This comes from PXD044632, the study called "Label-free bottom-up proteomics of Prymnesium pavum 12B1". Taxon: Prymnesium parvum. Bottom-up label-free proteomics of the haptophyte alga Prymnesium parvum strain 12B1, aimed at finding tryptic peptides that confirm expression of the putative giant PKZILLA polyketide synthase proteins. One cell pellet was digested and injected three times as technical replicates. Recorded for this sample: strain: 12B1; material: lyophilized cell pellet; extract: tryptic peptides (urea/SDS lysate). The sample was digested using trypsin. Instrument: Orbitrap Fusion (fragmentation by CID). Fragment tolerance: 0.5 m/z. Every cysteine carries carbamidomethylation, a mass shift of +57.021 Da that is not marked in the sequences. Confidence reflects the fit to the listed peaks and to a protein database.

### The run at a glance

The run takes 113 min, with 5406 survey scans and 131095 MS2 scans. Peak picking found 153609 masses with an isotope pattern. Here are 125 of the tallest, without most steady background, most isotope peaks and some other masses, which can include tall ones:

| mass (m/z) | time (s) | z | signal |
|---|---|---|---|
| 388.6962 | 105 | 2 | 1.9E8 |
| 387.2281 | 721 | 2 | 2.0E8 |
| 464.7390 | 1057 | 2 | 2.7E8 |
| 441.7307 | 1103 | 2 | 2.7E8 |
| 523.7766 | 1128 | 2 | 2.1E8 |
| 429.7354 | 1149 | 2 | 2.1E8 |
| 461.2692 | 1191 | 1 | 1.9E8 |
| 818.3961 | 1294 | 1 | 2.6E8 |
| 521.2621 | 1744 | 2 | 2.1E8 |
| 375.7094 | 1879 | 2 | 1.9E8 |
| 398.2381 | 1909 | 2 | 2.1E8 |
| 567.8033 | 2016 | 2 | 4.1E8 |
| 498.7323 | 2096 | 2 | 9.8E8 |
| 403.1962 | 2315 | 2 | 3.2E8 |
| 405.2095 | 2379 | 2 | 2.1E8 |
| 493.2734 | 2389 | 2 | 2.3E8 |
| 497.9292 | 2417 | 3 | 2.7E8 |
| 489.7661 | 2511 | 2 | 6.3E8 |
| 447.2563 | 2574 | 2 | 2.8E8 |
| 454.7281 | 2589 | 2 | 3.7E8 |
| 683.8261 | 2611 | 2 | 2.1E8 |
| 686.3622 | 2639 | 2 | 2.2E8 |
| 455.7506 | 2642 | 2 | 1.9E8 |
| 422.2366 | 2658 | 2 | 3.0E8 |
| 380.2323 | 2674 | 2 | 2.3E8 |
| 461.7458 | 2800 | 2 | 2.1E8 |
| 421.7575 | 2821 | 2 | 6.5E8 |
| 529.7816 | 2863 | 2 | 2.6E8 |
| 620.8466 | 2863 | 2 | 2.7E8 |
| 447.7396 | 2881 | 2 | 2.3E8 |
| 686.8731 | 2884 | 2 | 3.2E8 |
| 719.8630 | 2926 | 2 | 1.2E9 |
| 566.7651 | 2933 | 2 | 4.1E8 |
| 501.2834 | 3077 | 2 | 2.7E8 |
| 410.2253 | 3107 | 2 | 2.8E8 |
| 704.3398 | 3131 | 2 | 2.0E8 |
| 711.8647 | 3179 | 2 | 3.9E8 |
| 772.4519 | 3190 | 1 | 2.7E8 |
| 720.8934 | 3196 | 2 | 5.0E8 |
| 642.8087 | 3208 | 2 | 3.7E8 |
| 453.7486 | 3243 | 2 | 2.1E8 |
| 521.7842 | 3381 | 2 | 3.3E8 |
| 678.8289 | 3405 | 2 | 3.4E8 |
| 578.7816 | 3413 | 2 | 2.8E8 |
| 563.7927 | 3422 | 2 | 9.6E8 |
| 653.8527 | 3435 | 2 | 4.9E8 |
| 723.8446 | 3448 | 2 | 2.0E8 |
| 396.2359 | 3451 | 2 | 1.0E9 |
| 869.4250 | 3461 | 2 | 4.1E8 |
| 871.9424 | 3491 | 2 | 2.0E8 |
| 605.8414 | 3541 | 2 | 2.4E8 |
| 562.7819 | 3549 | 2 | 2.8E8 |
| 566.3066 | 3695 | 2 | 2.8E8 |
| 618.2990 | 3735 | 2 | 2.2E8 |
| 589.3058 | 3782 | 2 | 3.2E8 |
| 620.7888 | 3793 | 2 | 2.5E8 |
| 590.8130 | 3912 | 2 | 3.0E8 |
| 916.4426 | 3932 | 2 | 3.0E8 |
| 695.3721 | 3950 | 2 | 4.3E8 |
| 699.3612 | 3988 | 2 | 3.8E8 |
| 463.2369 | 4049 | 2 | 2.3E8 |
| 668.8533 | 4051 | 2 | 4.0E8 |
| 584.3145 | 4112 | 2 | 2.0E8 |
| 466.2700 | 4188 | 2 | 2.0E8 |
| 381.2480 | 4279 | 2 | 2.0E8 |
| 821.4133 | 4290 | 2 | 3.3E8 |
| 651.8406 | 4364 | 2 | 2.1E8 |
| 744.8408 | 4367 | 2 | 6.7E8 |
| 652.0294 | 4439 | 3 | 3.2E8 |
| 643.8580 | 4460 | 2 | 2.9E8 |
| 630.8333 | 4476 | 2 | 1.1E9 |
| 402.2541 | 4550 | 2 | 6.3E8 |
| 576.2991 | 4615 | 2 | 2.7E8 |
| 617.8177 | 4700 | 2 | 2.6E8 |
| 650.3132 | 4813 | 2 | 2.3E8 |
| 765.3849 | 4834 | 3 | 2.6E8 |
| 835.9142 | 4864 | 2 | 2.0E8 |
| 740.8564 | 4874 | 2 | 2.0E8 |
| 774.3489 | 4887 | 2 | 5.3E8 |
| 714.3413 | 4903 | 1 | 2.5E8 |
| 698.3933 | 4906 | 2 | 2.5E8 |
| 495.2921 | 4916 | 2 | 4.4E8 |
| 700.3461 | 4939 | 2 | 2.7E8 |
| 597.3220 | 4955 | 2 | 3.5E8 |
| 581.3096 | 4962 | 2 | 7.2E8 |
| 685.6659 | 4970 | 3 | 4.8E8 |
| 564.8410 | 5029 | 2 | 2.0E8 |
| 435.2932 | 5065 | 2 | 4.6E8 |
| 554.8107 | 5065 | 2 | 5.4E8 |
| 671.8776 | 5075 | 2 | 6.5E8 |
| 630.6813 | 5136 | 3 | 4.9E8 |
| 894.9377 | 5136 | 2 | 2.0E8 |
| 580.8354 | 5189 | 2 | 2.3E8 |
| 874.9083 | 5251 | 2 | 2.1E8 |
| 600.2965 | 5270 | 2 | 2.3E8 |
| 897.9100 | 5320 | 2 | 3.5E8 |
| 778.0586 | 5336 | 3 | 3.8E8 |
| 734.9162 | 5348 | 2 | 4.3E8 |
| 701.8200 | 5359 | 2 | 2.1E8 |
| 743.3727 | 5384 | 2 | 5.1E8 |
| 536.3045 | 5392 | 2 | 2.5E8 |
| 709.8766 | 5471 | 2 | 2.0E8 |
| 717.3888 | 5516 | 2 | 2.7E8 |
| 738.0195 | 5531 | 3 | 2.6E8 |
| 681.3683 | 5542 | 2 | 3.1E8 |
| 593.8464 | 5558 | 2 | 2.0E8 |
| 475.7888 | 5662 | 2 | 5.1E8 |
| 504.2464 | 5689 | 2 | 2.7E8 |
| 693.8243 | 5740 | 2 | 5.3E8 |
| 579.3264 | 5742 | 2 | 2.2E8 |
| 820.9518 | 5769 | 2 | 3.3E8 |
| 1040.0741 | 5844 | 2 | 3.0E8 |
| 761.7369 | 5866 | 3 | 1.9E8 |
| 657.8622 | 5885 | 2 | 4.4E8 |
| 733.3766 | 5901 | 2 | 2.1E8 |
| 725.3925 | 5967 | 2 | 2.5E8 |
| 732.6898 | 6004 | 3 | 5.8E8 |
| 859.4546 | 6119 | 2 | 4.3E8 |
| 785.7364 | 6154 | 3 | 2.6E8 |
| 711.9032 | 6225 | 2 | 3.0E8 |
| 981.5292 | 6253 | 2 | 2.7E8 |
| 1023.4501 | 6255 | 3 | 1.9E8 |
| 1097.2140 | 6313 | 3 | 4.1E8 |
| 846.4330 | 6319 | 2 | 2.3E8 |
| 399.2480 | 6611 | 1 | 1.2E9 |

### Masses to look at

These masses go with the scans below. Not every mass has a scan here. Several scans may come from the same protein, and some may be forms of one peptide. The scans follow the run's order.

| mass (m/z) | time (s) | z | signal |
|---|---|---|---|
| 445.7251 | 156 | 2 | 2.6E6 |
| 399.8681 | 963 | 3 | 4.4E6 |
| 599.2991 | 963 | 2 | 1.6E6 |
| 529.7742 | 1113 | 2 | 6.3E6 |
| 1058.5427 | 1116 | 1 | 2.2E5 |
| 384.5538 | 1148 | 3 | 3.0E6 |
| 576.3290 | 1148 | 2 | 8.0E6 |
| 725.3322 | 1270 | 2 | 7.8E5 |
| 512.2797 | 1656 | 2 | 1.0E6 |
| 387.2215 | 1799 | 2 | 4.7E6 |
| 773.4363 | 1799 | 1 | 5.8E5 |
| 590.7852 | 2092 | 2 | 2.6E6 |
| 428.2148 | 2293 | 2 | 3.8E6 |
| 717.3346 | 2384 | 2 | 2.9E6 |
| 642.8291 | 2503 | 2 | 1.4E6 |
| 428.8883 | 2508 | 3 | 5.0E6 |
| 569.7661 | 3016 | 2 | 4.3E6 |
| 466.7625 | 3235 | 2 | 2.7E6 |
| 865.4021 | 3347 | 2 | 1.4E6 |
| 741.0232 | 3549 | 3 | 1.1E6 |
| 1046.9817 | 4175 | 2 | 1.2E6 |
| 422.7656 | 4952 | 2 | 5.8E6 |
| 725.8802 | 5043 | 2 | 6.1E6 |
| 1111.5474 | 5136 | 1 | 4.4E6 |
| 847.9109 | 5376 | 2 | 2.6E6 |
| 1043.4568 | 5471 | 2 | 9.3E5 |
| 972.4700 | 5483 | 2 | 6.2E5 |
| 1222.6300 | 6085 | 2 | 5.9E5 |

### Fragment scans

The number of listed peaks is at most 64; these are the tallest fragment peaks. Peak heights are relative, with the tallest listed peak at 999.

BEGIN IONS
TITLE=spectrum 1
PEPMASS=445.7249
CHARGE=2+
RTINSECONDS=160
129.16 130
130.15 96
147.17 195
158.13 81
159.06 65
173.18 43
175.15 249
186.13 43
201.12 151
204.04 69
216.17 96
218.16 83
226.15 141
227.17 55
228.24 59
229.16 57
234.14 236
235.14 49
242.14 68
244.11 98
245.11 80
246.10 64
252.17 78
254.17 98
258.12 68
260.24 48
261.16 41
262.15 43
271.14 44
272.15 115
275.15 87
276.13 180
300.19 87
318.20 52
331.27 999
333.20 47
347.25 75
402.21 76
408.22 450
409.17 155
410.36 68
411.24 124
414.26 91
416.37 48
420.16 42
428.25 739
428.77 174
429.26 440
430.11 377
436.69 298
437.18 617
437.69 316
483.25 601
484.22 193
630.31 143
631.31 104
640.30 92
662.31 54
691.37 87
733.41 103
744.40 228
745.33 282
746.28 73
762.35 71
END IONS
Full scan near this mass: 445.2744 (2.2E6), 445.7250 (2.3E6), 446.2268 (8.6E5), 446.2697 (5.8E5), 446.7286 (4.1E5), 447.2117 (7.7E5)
Interpreted peaks:
y1 147.17
y2 261.16
y3 408.22
y4 2+ 262.15
b2 254.17
b4 483.25
b5 630.31
b6 744.40
y2-NH3 244.11
a2 226.15
a1 or y1-H2O 129.16
parent-H2O 2+ 436.69
parent-NH3 2+ 437.69
y3 M+1 409.17
b4 M+1 484.22
Candidate peptides:
1. RPNDFNK	medium
Protein: Uncharacterized protein (AB1Y20_009519, A0AB34K4G8), if the peptide is right

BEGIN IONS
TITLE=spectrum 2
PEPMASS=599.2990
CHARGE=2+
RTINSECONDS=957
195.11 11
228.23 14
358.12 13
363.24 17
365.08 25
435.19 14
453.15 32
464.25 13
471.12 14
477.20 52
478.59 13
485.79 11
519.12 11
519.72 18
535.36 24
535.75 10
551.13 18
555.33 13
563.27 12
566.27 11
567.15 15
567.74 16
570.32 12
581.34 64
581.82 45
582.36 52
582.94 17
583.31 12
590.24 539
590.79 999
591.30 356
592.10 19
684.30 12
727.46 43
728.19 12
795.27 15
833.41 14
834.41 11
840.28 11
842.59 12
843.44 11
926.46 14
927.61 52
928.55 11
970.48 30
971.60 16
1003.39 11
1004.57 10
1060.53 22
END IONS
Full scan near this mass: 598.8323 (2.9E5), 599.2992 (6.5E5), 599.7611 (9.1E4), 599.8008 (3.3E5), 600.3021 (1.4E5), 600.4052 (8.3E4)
Interpreted peaks:
y4 477.20
y6 727.46
y8 970.48
y9 2+ 535.36
b4-H2O 453.15
y8 M+1 971.60
Candidate peptides:
1. QVQDHINTSR	high
Protein: Uncharacterized protein (AB1Y20_009519, A0AB34K4G8)

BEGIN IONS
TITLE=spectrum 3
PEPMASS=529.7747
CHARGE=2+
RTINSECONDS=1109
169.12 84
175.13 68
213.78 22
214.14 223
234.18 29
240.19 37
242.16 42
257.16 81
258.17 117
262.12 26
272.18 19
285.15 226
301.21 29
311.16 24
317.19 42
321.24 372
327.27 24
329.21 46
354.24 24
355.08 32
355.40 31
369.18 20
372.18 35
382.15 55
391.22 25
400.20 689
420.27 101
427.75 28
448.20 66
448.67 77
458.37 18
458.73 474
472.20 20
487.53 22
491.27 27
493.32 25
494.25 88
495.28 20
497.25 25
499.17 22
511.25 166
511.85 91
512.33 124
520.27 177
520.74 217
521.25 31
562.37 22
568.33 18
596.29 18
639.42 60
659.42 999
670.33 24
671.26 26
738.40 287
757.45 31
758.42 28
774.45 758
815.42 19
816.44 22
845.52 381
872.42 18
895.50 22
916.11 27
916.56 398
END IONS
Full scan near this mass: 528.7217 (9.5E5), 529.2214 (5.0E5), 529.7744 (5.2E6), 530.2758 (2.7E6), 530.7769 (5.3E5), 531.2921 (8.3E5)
Interpreted peaks:
y2 234.18
y3 321.24
y4 420.27
y5 491.27
y6 562.37
y7 659.42
y8 774.45
y9 845.52
y10 916.56
y10 2+ 458.73
y11 2+ 494.25
b3 214.14
b4 285.15
b5 400.20
b6 497.25
b7 568.33
b8 639.42
b9 738.40
y8-NH3 757.45
b5-H2O 382.15
a4 257.16
a5 372.18
parent-H2O 2+ 520.74
Candidate peptides:
1. AAAADPAAVSSK	high
Protein: Uncharacterized protein (AB1Y20_009519, A0AB34K4G8)

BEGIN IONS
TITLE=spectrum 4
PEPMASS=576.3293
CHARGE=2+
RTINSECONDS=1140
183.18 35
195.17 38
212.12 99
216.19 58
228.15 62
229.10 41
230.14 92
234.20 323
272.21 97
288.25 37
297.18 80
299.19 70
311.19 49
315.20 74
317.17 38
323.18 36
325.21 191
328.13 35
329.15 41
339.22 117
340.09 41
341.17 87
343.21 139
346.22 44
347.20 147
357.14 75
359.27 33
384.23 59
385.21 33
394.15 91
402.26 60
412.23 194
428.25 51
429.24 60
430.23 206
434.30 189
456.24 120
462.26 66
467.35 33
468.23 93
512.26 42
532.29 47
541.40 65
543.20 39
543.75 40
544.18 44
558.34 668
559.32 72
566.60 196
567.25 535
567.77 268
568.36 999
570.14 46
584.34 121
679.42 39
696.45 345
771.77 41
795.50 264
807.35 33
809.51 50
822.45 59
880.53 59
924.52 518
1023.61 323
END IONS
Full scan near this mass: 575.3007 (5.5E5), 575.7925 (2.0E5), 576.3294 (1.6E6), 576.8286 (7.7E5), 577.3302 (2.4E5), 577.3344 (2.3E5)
Interpreted peaks:
y2 272.21
y3 343.21
y6 568.36
y7 696.45
y8 795.50
y9 924.52
y10 1023.61
b2 228.15
b3 357.14
b4 456.24
b5 584.34
b6 2+ 341.17
b8 809.51
b9 880.53
y3-H2O 325.21
y7-NH3 679.42
b3-H2O 339.22
a3 329.15
a4 428.25
parent-H2O 2+ 567.25
Candidate peptides:
1. KVEVQPGAAPR	high
Protein: Uncharacterized protein (AB1Y20_009519, A0AB34K4G8)

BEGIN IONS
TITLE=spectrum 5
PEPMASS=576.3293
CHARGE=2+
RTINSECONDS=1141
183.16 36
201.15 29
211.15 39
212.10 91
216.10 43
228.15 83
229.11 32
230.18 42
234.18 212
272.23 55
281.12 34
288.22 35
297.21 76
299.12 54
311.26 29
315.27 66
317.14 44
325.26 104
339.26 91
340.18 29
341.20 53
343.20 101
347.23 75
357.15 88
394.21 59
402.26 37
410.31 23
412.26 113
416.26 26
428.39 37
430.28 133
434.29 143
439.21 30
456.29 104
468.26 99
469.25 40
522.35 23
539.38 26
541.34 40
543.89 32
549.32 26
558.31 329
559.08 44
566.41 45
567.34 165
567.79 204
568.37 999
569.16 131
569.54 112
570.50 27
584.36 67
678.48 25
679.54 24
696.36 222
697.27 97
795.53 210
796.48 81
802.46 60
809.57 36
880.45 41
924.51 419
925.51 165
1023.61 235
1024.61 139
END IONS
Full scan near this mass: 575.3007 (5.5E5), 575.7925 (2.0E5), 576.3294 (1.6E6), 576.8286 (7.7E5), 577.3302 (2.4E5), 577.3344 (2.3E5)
The same precursor as scan 4 and at about the same time. Shared peaks include that scan's b9, y2, y3, y6, y7, y8, y9 and y10.
Interpreted peaks:
y2 272.23
y3 343.20
y6 568.37
y7 696.36
y8 795.53
y9 924.51
y10 1023.61
b2 228.15
b3 357.15
b4 456.29
b5 584.36
b8 809.57
b9 880.45
y3-H2O 325.26
b2-NH3 211.15
b3-H2O 339.26
b4-NH3 439.21
b5-H2O 566.41
a4 428.39
y7 M+1 697.27
y8 M+1 796.48
y9 M+1 925.51
y10 M+1 1024.61
Candidate peptides:
1. KVEVQPGAAPR	high
Protein: Uncharacterized protein (AB1Y20_009519, A0AB34K4G8)

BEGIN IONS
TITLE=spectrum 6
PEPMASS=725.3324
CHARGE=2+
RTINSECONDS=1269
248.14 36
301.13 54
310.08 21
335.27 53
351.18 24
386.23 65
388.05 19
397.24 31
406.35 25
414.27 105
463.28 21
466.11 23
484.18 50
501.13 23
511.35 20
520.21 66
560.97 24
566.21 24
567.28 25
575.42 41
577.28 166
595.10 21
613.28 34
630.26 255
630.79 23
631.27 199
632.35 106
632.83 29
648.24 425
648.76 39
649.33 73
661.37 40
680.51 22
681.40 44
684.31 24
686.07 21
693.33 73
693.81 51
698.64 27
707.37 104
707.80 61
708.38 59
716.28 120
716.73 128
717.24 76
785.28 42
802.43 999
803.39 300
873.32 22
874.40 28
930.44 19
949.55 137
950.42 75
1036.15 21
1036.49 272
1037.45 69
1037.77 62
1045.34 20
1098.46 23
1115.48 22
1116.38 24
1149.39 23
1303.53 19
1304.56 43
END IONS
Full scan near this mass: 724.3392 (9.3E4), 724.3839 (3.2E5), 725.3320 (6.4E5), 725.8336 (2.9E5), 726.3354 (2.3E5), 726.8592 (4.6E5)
Interpreted peaks:
y2 248.14
y3 335.27
y4 406.35
y5 463.28
y6 520.21
y7 577.28
y9 802.43
y10 949.55
y11 1036.49
y12 2+ 575.42
b3 301.13
b4 414.27
b5 501.13
b6 648.24
b8 873.32
b9 930.44
b12 1115.48
b14 1303.53
b4-NH3 397.24
b5-NH3 484.18
b6-H2O 630.26
b12-NH3 1098.46
a4 386.23
parent-H2O 2+ 716.28
y9 M+1 803.39
y10 M+1 950.42
y11 M+1 1037.45
Candidate peptides:
1. ADNLSM[+15.9949]PQGGGASTK	high
Protein: Uncharacterized protein (AB1Y20_009519, A0AB34K4G8)

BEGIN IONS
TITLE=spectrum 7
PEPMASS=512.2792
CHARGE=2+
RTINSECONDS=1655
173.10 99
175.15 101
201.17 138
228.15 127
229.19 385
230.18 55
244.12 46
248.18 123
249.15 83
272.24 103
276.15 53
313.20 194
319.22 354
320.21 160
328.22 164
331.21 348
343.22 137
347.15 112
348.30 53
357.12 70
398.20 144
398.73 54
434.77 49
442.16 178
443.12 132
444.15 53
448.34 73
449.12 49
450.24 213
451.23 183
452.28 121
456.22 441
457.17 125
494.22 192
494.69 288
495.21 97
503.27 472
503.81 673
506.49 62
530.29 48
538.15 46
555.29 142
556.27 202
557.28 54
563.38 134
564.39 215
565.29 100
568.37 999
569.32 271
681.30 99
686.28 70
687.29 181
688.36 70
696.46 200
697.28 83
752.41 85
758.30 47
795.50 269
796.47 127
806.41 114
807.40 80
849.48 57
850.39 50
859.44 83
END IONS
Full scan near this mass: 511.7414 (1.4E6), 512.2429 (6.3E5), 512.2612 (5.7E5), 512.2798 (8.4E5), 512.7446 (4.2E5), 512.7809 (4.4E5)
Compared with scan 4, the neutral mass is about 128.10 Da lighter. The peaks in common include scan 4's y2, y3, y6, y7 and y8. Shifted by that mass: that scan's b3 to 229.19 (b2 here), b4 to 328.22 (b3 here), b5 to 456.22 (b4 here), b8 to 681.30 (b7 here), b9 to 752.41 (b8 here).
Interpreted peaks:
y1 175.15
y2 272.24
y3 343.22
y6 568.37
y7 696.46
y8 795.50
b2 229.19
b3 328.22
b4 456.22
b7 681.30
b8 752.41
b9 849.48
a2 201.17
parent-H2O 2+ 503.27
b4 M+1 457.17
y6 M+1 569.32
y7 M+1 697.28
y8 M+1 796.47
Candidate peptides:
1. VEVQPGAAPR	high
Protein: Uncharacterized protein (AB1Y20_009519, A0AB34K4G8)

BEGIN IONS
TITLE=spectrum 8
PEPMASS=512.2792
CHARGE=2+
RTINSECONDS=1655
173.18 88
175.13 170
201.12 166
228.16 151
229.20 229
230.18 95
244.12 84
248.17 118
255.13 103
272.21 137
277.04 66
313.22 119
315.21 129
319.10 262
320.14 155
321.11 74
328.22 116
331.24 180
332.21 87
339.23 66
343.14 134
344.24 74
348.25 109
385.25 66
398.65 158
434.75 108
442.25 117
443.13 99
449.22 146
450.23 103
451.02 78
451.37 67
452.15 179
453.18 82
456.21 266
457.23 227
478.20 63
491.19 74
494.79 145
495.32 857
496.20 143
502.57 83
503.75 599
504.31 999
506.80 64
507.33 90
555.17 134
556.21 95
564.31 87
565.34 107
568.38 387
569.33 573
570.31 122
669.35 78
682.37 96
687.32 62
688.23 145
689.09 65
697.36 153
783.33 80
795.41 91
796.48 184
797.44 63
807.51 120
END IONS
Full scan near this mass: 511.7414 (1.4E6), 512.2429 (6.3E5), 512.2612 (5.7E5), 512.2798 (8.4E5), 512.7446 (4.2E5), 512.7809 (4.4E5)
The same precursor as scan 7 and at about the same time. The peaks in common include scan 7's b2, b3, b4, y1, y2, y3, y6 and y8.
Interpreted peaks:
y1 175.13
y2 272.21
y3 343.14
y6 568.38
y8 795.41
b2 229.20
b3 328.22
b4 456.21
y2-NH3 255.13
a2 201.12
parent-H2O 2+ 503.75
Candidate peptides:
1. VEVQPGAAPR	high
Protein: Uncharacterized protein (AB1Y20_009519, A0AB34K4G8)

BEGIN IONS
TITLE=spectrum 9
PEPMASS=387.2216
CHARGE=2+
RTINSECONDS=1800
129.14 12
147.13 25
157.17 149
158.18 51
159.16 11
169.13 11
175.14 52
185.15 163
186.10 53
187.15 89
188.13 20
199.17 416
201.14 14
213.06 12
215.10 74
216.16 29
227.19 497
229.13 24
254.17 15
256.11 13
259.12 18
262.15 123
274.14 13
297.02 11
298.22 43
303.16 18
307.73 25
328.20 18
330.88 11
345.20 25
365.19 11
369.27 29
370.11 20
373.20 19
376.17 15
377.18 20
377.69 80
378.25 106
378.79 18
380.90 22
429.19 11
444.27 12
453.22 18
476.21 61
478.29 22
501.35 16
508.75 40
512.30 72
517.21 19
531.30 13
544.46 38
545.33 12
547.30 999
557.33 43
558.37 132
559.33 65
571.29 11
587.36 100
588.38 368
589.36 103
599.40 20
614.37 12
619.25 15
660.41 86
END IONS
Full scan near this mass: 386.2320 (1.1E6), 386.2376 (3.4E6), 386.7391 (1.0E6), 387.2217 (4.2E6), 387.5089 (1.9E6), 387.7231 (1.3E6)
Interpreted peaks:
y1 147.13
y2 262.15
y3 377.18
y4 476.21
y5 547.30
y6 660.41
b2 227.19
b3 298.22
b5 512.30
a2 199.17
a4 369.27
a6 599.40
parent-H2O 2+ 378.25
Candidate peptides:
1. ILAVDDK	fairly high
Protein: Uncharacterized protein (AB1Y20_009519, A0AB34K4G8)

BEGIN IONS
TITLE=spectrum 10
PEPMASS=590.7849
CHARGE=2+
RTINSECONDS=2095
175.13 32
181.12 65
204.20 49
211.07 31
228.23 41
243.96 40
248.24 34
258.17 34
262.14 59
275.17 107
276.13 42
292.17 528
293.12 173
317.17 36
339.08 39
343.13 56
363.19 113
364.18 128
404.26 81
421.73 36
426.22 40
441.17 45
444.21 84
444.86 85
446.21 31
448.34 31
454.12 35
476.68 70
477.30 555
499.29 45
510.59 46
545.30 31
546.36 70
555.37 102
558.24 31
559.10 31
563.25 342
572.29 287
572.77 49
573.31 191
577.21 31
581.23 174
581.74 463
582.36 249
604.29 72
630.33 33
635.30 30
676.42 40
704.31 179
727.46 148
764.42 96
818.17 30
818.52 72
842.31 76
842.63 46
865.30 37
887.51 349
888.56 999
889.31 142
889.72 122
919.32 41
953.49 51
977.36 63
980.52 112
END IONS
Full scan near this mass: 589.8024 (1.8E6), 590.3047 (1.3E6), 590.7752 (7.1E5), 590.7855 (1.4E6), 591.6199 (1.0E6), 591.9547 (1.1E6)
Interpreted peaks:
y1 175.13
y2 262.14
y3 363.19
y4 477.30
y6 727.46
y6 2+ 364.18
y7 842.31
y7 2+ 421.73
b2 211.07
b3 339.08
b4 454.12
b6 704.31
b7 818.52
b8 919.32
y5-H2O 572.29
y8-NH3 953.49
a4 426.22
parent-H2O 2+ 581.74
Candidate peptides:
1. [-17.0265]-QVQDHINTSR	high
Protein: Uncharacterized protein (AB1Y20_009519, A0AB34K4G8)

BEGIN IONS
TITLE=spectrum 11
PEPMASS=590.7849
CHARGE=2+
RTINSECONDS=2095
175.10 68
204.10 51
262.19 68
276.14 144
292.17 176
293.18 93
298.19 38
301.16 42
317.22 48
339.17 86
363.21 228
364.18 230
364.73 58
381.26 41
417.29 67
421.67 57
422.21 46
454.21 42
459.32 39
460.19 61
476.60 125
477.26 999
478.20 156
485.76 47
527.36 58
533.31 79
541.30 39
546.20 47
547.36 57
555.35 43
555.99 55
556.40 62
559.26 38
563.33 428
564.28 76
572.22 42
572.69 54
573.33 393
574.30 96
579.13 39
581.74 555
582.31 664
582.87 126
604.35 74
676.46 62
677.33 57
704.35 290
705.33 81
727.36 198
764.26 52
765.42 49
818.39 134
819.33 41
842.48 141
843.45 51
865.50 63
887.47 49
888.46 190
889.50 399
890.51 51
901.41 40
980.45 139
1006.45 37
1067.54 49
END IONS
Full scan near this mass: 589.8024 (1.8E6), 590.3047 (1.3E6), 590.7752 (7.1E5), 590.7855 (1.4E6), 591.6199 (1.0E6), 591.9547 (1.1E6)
The same precursor as scan 10 and at about the same time. Shared peaks include scan 10's b7, y1, y2, y3, y4, y6, y6 2+ and y7.
Interpreted peaks:
y1 175.10
y2 262.19
y3 363.21
y4 477.26
y6 727.36
y6 2+ 364.18
y7 842.48
y8 2+ 485.76
b3 339.17
b4 454.21
b6 704.35
b7 818.39
b9 1006.45
y4-H2O 459.32
b8-H2O 901.41
y5-NH3 or b5-H2O 573.33
parent-H2O 2+ 581.74
y4 M+1 478.20
b6 M+1 705.33
b7 M+1 819.33
y7 M+1 843.45
Candidate peptides:
1. [-17.0265]-QVQDHINTSR	high
Protein: Uncharacterized protein (AB1Y20_009519, A0AB34K4G8)

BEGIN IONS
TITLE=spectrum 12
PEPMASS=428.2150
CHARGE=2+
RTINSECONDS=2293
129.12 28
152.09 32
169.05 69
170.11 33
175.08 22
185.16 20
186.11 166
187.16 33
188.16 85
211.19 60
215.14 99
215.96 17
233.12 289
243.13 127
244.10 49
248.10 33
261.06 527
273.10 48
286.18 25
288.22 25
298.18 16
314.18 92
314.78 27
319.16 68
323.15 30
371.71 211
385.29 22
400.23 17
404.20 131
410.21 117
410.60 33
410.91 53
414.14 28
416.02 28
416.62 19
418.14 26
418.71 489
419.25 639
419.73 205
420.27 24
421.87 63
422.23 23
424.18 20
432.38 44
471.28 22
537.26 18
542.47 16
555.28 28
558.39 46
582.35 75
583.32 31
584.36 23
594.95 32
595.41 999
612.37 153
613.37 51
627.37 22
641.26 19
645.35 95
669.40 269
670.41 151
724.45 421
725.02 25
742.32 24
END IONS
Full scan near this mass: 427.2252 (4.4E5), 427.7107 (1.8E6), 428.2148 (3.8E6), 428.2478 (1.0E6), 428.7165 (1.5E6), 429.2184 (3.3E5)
Interpreted peaks:
y2 248.10
y3 319.16
y4 432.38
y5 595.41
y6 724.45
b2 261.06
b3 424.18
b4 537.26
y1-H2O 129.12
b2-H2O 243.13
a2 233.12
parent-H2O 2+ 419.25
Candidate peptides:
1. MEYLATK	high
Protein: Uncharacterized protein (AB1Y20_009519, A0AB34K4G8)

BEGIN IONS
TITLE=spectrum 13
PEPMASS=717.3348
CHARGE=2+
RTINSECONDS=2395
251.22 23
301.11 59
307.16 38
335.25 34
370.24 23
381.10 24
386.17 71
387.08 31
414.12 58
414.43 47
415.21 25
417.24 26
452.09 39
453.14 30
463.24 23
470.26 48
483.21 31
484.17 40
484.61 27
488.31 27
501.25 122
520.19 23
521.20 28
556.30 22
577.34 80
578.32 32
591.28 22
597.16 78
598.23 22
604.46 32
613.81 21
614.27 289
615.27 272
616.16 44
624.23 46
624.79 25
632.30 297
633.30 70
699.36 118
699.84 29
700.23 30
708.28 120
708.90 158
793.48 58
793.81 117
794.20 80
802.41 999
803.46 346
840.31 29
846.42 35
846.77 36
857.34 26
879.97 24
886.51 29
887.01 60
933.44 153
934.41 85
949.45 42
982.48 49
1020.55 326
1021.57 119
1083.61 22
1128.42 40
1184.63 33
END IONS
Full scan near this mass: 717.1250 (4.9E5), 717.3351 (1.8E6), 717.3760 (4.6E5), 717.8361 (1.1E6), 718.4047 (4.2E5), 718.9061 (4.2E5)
Compared with scan 6, this peptide measures about 16.00 Da lighter. The peaks in common include scan 6's b3, b4, b5, y3, y5, y6, y7 and y9. Moved by the same mass: scan 6's b6 to 632.30, b8 to 857.34, y10 to 933.44, y11 to 1020.55.
Interpreted peaks:
y3 335.25
y5 463.24
y6 520.19
y7 577.34
y9 802.41
y10 933.44
y11 1020.55
b3 301.11
b4 414.12
b5 501.25
b6 632.30
b8 857.34
b5-H2O 483.21
b5-NH3 484.17
b6-H2O 614.27
b8-NH3 840.31
a4 386.17
parent-H2O 2+ 708.28
y7 M+1 578.32
b6 M+1 633.30
y9 M+1 803.46
y10 M+1 934.41
y11 M+1 1021.57
Candidate peptides:
1. ADNLSMPQGGGASTK	high
Protein: Uncharacterized protein (AB1Y20_009519, A0AB34K4G8)

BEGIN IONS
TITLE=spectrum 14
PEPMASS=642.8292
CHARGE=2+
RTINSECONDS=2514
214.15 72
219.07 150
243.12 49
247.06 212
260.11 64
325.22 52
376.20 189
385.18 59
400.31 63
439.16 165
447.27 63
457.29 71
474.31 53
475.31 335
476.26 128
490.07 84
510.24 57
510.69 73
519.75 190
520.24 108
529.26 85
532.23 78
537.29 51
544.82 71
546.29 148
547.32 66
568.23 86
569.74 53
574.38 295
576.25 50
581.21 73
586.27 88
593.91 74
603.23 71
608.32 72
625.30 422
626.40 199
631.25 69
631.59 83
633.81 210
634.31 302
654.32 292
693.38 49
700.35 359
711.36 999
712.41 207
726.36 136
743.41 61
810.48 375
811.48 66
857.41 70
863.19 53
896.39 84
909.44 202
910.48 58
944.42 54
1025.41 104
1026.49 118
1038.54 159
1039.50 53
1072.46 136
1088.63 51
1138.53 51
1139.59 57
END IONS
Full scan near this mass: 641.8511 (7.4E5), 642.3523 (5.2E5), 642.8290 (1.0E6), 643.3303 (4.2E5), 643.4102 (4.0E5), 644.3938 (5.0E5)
Interpreted peaks:
y3 385.18
y6 654.32
y7 711.36
y8 810.48
y9 909.44
y10 1038.54
y10 2+ 519.75
b2 247.06
b3 376.20
b4 475.31
b5 574.38
b6 631.25
b11 1138.53
y7-H2O 693.38
b4-H2O 457.29
a2 219.07
a4 447.27
a5 546.29
parent-H2O 2+ 634.31
b4 M+1 476.26
y7 M+1 712.41
y8 M+1 811.48
y9 M+1 910.48
y10 M+1 1039.50
Candidate peptides:
1. FVEVVGPGDTHK	high
Protein: Uncharacterized protein (AB1Y20_009519, A0AB34K4G8)

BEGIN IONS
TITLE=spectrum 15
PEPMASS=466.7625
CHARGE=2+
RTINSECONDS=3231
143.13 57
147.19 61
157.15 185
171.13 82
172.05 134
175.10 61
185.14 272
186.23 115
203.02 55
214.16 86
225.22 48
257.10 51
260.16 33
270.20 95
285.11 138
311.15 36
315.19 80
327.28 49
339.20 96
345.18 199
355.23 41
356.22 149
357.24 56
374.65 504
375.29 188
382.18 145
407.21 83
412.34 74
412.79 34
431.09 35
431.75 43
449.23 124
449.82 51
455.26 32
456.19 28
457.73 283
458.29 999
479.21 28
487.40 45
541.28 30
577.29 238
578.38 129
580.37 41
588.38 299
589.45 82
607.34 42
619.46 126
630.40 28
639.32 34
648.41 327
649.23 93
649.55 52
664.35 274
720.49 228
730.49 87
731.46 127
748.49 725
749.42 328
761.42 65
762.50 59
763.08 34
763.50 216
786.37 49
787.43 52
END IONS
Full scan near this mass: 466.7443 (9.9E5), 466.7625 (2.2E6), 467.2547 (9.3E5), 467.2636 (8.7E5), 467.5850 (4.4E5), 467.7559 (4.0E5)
Interpreted peaks:
y1 147.19
y2 260.16
y4 487.40
y5 588.38
y6 748.49
y6 2+ 374.65
b2 185.14
b3 345.18
b7 786.37
y3-H2O 356.22
b3-H2O 327.28
b5-H2O 541.28
a2 157.15
parent-H2O 2+ 457.73
y5 M+1 589.45
y6 M+1 749.42
Candidate peptides:
1. ALCTLNIK	high
Protein: Uncharacterized protein (AB1Y20_009519, A0AB34K4G8)

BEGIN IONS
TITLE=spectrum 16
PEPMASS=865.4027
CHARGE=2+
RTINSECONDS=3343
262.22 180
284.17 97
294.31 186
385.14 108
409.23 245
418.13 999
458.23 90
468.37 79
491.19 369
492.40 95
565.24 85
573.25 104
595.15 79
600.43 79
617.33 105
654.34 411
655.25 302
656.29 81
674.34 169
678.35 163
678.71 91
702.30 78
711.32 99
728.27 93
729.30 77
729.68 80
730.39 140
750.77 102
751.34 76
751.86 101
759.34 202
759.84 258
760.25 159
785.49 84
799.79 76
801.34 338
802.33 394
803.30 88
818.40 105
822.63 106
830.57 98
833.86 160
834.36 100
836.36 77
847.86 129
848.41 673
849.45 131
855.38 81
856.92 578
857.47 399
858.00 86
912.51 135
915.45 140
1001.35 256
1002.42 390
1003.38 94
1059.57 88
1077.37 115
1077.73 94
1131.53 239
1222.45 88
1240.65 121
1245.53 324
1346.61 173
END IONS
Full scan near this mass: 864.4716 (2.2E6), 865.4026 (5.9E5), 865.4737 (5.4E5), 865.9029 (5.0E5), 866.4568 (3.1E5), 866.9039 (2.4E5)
Interpreted peaks:
y2 262.22
y5 491.19
y6 654.34
y7 801.34
y9 1001.35
y14 2+ 759.34
b4 385.14
b6 600.43
y15-H2O 2+ 799.79
b5-H2O 468.37
b7-H2O 711.32
b9-NH3 912.51
b10-NH3 1059.57
Candidate peptides:
1. IVTATNESLM[+15.9949]YGGDSR	high
Protein: Uncharacterized protein (AB1Y20_009519, A0AB34K4G8)

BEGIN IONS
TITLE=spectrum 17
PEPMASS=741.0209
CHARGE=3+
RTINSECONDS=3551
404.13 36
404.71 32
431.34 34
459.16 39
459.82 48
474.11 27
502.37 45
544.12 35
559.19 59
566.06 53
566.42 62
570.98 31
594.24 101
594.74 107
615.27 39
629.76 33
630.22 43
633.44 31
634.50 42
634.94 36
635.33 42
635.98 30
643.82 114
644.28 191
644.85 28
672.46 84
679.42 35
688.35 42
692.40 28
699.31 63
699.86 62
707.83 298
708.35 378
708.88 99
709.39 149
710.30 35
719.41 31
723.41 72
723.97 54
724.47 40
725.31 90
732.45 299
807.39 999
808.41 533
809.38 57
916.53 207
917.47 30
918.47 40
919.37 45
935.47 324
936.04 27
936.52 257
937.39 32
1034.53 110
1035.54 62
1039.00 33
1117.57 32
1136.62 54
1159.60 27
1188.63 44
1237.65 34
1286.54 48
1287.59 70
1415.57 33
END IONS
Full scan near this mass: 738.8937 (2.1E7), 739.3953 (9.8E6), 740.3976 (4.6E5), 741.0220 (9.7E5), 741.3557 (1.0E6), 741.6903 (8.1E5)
Interpreted peaks:
y7 807.39
y8 935.47
y9 1034.53
b4 431.34
b6 672.46
b11 2+ 594.74
b12 1286.54
b12 2+ 644.28
b13 2+ 707.83
y6-H2O 692.40
y8-NH3 918.47
b7-H2O 725.31
y7 M+1 808.41
y9 M+1 1035.54
Candidate peptides:
1. KSSQQLADEEAVQPSEEFAK	fairly high
Protein: Uncharacterized protein (AB1Y20_009519, A0AB34K4G8)

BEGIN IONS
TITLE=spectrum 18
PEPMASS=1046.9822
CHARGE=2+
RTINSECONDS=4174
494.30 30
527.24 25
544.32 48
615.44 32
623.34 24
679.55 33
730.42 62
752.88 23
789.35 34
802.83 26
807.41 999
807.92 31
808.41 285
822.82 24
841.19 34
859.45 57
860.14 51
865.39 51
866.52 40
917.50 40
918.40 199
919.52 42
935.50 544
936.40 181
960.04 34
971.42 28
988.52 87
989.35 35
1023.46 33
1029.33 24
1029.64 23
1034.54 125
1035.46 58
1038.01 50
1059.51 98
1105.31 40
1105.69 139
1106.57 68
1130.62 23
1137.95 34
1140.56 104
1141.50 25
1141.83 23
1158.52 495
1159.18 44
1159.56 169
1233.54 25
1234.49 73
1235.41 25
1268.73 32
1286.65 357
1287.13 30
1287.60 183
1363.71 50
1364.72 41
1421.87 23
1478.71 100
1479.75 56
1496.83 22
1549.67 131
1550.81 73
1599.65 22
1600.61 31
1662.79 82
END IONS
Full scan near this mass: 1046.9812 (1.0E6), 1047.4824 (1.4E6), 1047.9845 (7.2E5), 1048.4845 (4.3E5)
Compared with scan 17, this peptide measures about 128.09 Da lighter. The peaks in common include that scan's y7, y8 and y9. Shifted by that mass: scan 17's b6 to 544.32 (b5 here), b12 to 1158.52 (b11 here).
Interpreted peaks:
y4 494.30
y5 623.34
y7 807.41
y8 935.50
y9 1034.54
y10 1105.69
y12 1363.71
y13 1478.71
y14 1549.67
y15 1662.79
y17 2+ 960.04
b5 544.32
b6 615.44
b7 730.42
b8 859.45
b9 988.52
b10 1059.51
b11 1158.52
b12 1286.65
b15 1599.65
y7-H2O 789.35
y8-H2O 917.50
y8-NH3 918.40
b5-NH3 527.24
b9-NH3 971.42
b11-H2O 1140.56
b12-H2O 1268.73
a11 1130.62
parent-H2O 2+ 1038.01
y8-NH3 M+1 919.52
y8 M+1 936.40
b9 M+1 989.35
y9 M+1 1035.46
y10 M+1 1106.57
y12 M+1 1364.72
y13 M+1 1479.75
y14 M+1 1550.81
Candidate peptides:
1. SSQQLADEEAVQPSEEFAK	high
Protein: Uncharacterized protein (AB1Y20_009519, A0AB34K4G8)

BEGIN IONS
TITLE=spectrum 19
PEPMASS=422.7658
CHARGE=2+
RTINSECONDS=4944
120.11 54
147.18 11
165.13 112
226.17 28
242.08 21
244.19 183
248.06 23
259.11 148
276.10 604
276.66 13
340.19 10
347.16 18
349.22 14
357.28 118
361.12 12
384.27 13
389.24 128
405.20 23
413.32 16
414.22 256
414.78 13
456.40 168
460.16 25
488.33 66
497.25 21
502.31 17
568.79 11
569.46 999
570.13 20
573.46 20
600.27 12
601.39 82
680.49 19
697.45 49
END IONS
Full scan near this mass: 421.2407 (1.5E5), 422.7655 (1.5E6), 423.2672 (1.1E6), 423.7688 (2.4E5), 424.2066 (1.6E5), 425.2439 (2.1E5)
Interpreted peaks:
y1 147.18
y2 244.19
y3 357.28
y4 456.40
y5 569.46
y6 697.45
b2 276.10
b3 389.24
b4 488.33
b5 601.39
y2-H2O 226.17
b2-NH3 259.11
a2 248.06
a5 573.46
Candidate peptides:
1. FQLVLPK	high
Protein: Uncharacterized protein (AB1Y20_009519, A0AB34K4G8)

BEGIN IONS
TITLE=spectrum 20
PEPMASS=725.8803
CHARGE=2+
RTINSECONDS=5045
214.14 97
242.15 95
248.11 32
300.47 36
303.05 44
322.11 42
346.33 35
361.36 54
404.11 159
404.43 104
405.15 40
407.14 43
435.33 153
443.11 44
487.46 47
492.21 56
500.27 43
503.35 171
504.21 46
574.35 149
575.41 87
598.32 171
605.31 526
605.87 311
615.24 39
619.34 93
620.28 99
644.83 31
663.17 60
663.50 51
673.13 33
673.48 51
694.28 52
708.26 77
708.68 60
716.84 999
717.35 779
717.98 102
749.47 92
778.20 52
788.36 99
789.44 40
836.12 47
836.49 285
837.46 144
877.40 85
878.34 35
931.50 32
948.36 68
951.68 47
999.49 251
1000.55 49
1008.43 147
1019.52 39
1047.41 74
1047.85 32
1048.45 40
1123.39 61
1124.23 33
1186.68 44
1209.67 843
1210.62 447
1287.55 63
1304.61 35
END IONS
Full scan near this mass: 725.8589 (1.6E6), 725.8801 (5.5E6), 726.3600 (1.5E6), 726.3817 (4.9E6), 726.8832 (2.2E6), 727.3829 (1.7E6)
Interpreted peaks:
y2 248.11
y3 361.36
y4 492.21
y5 620.28
y6 749.47
y7 836.49
y8 999.49
y8 2+ 500.27
y10 1209.67
y10 2+ 605.31
b2 242.15
b5 615.24
b11 1304.61
b3-NH3 322.11
b4-NH3 435.33
b5-NH3 598.32
b10-NH3 1186.68
a2 214.14
a8 931.50
parent-H2O 2+ 716.84
y7 M+1 837.46
y8 M+1 1000.55
y10 M+1 1210.62
Candidate peptides:
1. QLPLYSEQMLTK	high
Protein: Uncharacterized protein (AB1Y20_009519, A0AB34K4G8)

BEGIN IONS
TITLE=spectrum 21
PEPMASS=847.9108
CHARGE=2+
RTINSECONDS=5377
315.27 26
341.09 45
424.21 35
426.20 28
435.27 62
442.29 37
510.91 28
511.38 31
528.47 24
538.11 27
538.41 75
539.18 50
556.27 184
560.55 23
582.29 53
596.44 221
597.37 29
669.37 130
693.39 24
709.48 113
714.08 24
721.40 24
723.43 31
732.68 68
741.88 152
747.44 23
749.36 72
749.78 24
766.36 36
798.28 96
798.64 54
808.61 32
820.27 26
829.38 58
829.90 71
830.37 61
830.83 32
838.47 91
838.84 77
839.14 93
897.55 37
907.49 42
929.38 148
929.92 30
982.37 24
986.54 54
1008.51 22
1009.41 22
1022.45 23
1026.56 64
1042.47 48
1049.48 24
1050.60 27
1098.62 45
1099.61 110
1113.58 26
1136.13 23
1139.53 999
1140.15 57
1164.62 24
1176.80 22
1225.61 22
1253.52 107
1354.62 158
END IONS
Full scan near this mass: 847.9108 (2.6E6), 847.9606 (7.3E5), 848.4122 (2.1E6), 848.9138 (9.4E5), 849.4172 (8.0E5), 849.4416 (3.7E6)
Interpreted peaks:
y4 435.27
y5 582.29
y6 669.37
y7 798.28
y8 929.38
y9 1042.47
y10 1139.53
y11 1253.52
y12 1354.62
y13 2+ 741.88
b4 442.29
b5 556.27
b7 766.36
b8 897.55
b9 1026.56
b10 1113.58
b4-H2O 424.21
b5-H2O 538.41
b7-NH3 749.36
b9-H2O 1008.51
parent-H2O 2+ 839.14
Candidate peptides:
1. VLQTNPIMESFGCAK	high
Protein: Uncharacterized protein (AB1Y20_009519, A0AB34K4G8)

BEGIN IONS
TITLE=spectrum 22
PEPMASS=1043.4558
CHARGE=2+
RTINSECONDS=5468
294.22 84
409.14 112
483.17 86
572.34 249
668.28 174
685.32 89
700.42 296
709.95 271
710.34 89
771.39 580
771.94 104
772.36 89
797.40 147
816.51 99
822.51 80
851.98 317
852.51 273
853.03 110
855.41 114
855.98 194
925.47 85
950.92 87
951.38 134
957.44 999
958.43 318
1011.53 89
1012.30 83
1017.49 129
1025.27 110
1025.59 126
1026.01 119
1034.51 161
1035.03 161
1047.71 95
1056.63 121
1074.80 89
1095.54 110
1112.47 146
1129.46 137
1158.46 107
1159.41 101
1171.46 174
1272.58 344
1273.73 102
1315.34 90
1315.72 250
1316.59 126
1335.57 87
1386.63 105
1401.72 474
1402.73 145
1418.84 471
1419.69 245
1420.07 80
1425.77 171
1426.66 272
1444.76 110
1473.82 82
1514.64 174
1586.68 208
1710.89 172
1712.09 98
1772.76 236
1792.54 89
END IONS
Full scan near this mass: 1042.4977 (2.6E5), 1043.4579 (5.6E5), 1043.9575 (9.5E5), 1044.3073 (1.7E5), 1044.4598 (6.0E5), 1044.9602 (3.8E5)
Interpreted peaks:
y2 294.22
y3 409.14
y4 572.34
y5 700.42
y6 771.39
y7 957.44
y8 1056.63
y9 1171.46
y10 1272.58
y11 1401.72
y13 1586.68
y15 1772.76
y16 2+ 951.38
b7 685.32
b11 1129.46
b13 1386.63
b14 1514.64
b5-NH3 483.17
b7-NH3 668.28
b8-NH3 797.40
b11-NH3 1112.47
parent-H2O 2+ 1034.51
y7 M+1 958.43
y10 M+1 1273.73
y11 M+1 1402.73
Candidate peptides:
1. NAQGENAETDVWAQYDFK	high
Protein: Uncharacterized protein (AB1Y20_009519, A0AB34K4G8)

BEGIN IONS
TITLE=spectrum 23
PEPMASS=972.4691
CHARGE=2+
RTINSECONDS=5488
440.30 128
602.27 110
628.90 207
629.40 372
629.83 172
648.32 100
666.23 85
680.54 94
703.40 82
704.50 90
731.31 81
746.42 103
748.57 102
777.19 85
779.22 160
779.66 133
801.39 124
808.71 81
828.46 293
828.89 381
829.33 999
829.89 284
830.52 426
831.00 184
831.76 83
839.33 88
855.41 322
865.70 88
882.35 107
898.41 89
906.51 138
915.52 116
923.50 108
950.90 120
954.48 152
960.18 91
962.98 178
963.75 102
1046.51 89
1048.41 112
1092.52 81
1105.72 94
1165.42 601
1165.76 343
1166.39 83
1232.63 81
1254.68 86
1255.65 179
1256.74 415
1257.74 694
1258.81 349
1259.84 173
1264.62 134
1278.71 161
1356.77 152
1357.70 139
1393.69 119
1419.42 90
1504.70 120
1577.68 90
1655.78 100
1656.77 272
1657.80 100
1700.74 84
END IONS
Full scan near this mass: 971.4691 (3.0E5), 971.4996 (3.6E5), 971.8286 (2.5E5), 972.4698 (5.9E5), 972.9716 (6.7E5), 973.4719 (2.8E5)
Interpreted peaks:
y4 440.30
y8 898.41
y11 1165.42
y12 1278.71
y13 1393.69
y16 2+ 855.41
b6 666.23
b7 779.22
b10 1046.51
b14 1504.70
b16 1700.74
b6-H2O 648.32
Candidate peptides:
1. YAQGMDLPAVDEDVPVPK	fairly high
Protein: Uncharacterized protein (AB1Y20_022461, A0AB34JJ19)

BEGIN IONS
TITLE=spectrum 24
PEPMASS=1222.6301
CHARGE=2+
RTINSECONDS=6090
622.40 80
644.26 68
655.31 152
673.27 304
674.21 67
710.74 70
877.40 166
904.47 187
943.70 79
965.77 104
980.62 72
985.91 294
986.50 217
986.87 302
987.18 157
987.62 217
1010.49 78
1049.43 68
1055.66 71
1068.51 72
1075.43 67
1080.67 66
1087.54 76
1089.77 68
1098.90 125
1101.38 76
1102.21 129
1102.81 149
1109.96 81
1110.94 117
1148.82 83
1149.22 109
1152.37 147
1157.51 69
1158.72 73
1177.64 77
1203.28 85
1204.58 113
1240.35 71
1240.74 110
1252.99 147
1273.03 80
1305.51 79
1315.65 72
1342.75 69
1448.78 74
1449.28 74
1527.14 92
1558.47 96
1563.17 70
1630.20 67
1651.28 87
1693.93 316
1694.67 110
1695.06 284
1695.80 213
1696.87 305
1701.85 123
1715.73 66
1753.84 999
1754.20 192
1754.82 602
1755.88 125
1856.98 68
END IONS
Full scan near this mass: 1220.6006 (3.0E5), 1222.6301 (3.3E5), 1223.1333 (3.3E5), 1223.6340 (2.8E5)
Interpreted peaks:
y6 644.26
y10 1055.66
y12 1240.74
y18 1753.84
y18 2+ 877.40
y22 2+ 1098.90
b12 1204.58
b17 1701.85
y13-H2O 2+ 655.31
b6-H2O 673.27
b6-H2O M+1 674.21
Candidate peptides:
1. TFELTVPQGSGSGQQLAVELPSAK	fairly high
Protein: Uncharacterized protein (AB1Y20_022461, A0AB34JJ19)

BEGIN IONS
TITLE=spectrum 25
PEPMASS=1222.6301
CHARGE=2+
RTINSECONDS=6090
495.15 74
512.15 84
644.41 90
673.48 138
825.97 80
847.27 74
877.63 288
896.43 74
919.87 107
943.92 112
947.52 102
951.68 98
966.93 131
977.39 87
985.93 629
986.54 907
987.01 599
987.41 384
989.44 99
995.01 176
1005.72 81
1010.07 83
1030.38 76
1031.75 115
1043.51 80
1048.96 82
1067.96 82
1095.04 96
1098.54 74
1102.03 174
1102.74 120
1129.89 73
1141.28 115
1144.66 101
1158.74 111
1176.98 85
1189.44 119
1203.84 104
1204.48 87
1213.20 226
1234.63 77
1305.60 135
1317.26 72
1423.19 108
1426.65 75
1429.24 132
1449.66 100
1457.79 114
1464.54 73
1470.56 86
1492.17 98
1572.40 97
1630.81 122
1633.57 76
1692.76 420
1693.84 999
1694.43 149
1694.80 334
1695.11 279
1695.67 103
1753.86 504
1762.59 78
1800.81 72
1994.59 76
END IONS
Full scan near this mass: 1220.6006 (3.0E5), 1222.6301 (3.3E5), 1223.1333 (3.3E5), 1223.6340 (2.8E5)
Same precursor as scan 24 and at about the same time. Recurring here: scan 24's b12, y6, y18, y18 2+ and y22 2+.
Interpreted peaks:
y6 644.41
y18 1753.86
y18 2+ 877.63
y20 2+ 977.39
y22 2+ 1098.54
b12 1204.48
b16 1630.81
b18 1800.81
b6-H2O 673.48
b10-NH3 1043.51
Candidate peptides:
1. TFELTVPQGSGSGQQLAVELPSAK	fairly high
Protein: Uncharacterized protein (AB1Y20_022461, A0AB34JJ19)

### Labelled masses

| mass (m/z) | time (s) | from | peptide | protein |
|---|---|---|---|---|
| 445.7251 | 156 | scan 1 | RPNDFNK (uncertain) | Uncharacterized protein (A0AB34K4G8), if the peptide is right |
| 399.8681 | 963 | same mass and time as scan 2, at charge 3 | QVQDHINTSR | Uncharacterized protein (A0AB34K4G8) |
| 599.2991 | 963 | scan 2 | QVQDHINTSR | Uncharacterized protein (A0AB34K4G8) |
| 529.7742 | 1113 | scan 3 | AAAADPAAVSSK | Uncharacterized protein (A0AB34K4G8) |
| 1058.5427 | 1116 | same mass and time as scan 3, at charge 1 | AAAADPAAVSSK | Uncharacterized protein (A0AB34K4G8) |
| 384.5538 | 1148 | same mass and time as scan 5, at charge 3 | KVEVQPGAAPR | Uncharacterized protein (A0AB34K4G8) |
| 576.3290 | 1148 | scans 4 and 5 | KVEVQPGAAPR | Uncharacterized protein (A0AB34K4G8) |
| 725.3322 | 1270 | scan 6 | ADNLSM[+15.9949]PQGGGASTK | Uncharacterized protein (A0AB34K4G8) |
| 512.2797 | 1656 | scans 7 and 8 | VEVQPGAAPR | Uncharacterized protein (A0AB34K4G8) |
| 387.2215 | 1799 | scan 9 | ILAVDDK | Uncharacterized protein (A0AB34K4G8) |
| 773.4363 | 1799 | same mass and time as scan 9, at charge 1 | ILAVDDK | Uncharacterized protein (A0AB34K4G8) |
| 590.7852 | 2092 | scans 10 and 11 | [-17.0265]-QVQDHINTSR | Uncharacterized protein (A0AB34K4G8) |
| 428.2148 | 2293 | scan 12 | MEYLATK | Uncharacterized protein (A0AB34K4G8) |
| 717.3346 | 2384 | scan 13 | ADNLSMPQGGGASTK | Uncharacterized protein (A0AB34K4G8) |
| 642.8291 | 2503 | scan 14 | FVEVVGPGDTHK | Uncharacterized protein (A0AB34K4G8) |
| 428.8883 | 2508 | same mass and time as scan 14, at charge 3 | FVEVVGPGDTHK | Uncharacterized protein (A0AB34K4G8) |
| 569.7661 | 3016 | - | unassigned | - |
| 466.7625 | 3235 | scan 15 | ALCTLNIK | Uncharacterized protein (A0AB34K4G8) |
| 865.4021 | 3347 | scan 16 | IVTATNESLM[+15.9949]YGGDSR | Uncharacterized protein (A0AB34K4G8) |
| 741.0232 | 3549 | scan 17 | KSSQQLADEEAVQPSEEFAK | Uncharacterized protein (A0AB34K4G8) |
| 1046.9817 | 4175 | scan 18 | SSQQLADEEAVQPSEEFAK | Uncharacterized protein (A0AB34K4G8) |
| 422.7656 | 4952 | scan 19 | FQLVLPK | Uncharacterized protein (A0AB34K4G8) |
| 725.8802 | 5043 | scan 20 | QLPLYSEQMLTK | Uncharacterized protein (A0AB34K4G8) |
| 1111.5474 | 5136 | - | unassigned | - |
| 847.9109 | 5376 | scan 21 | VLQTNPIMESFGCAK | Uncharacterized protein (A0AB34K4G8) |
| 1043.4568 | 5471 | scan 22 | NAQGENAETDVWAQYDFK | Uncharacterized protein (A0AB34K4G8) |
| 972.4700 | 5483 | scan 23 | YAQGMDLPAVDEDVPVPK | Uncharacterized protein (A0AB34JJ19) |
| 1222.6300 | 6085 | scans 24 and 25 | TFELTVPQGSGSGQQLAVELPSAK | Uncharacterized protein (A0AB34JJ19) |

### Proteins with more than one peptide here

- Scans 2, 3, 4, 5, 6, 7, 8, 9, 10, 11, 12, 13, 14, 15, 16, 17, 18, 19, 20, 21 and 22: 16 peptides of Uncharacterized protein (AB1Y20_009519, A0AB34K4G8). These scans cover residues 61-72, 143-157, 310-317, 351-366, 623-629, 675-681, 809-828, 861-878, 1120-1130, 1177-1183, 1190-1201, 1209-1220, 1247-1261 and 1365-1374 of its 1374 residues. Scan 1 may belong here too.
- Scans 23, 24 and 25: 2 peptides of Uncharacterized protein (AB1Y20_022461, A0AB34JJ19). These scans cover residues 106-129 and 169-186 of its 291 residues.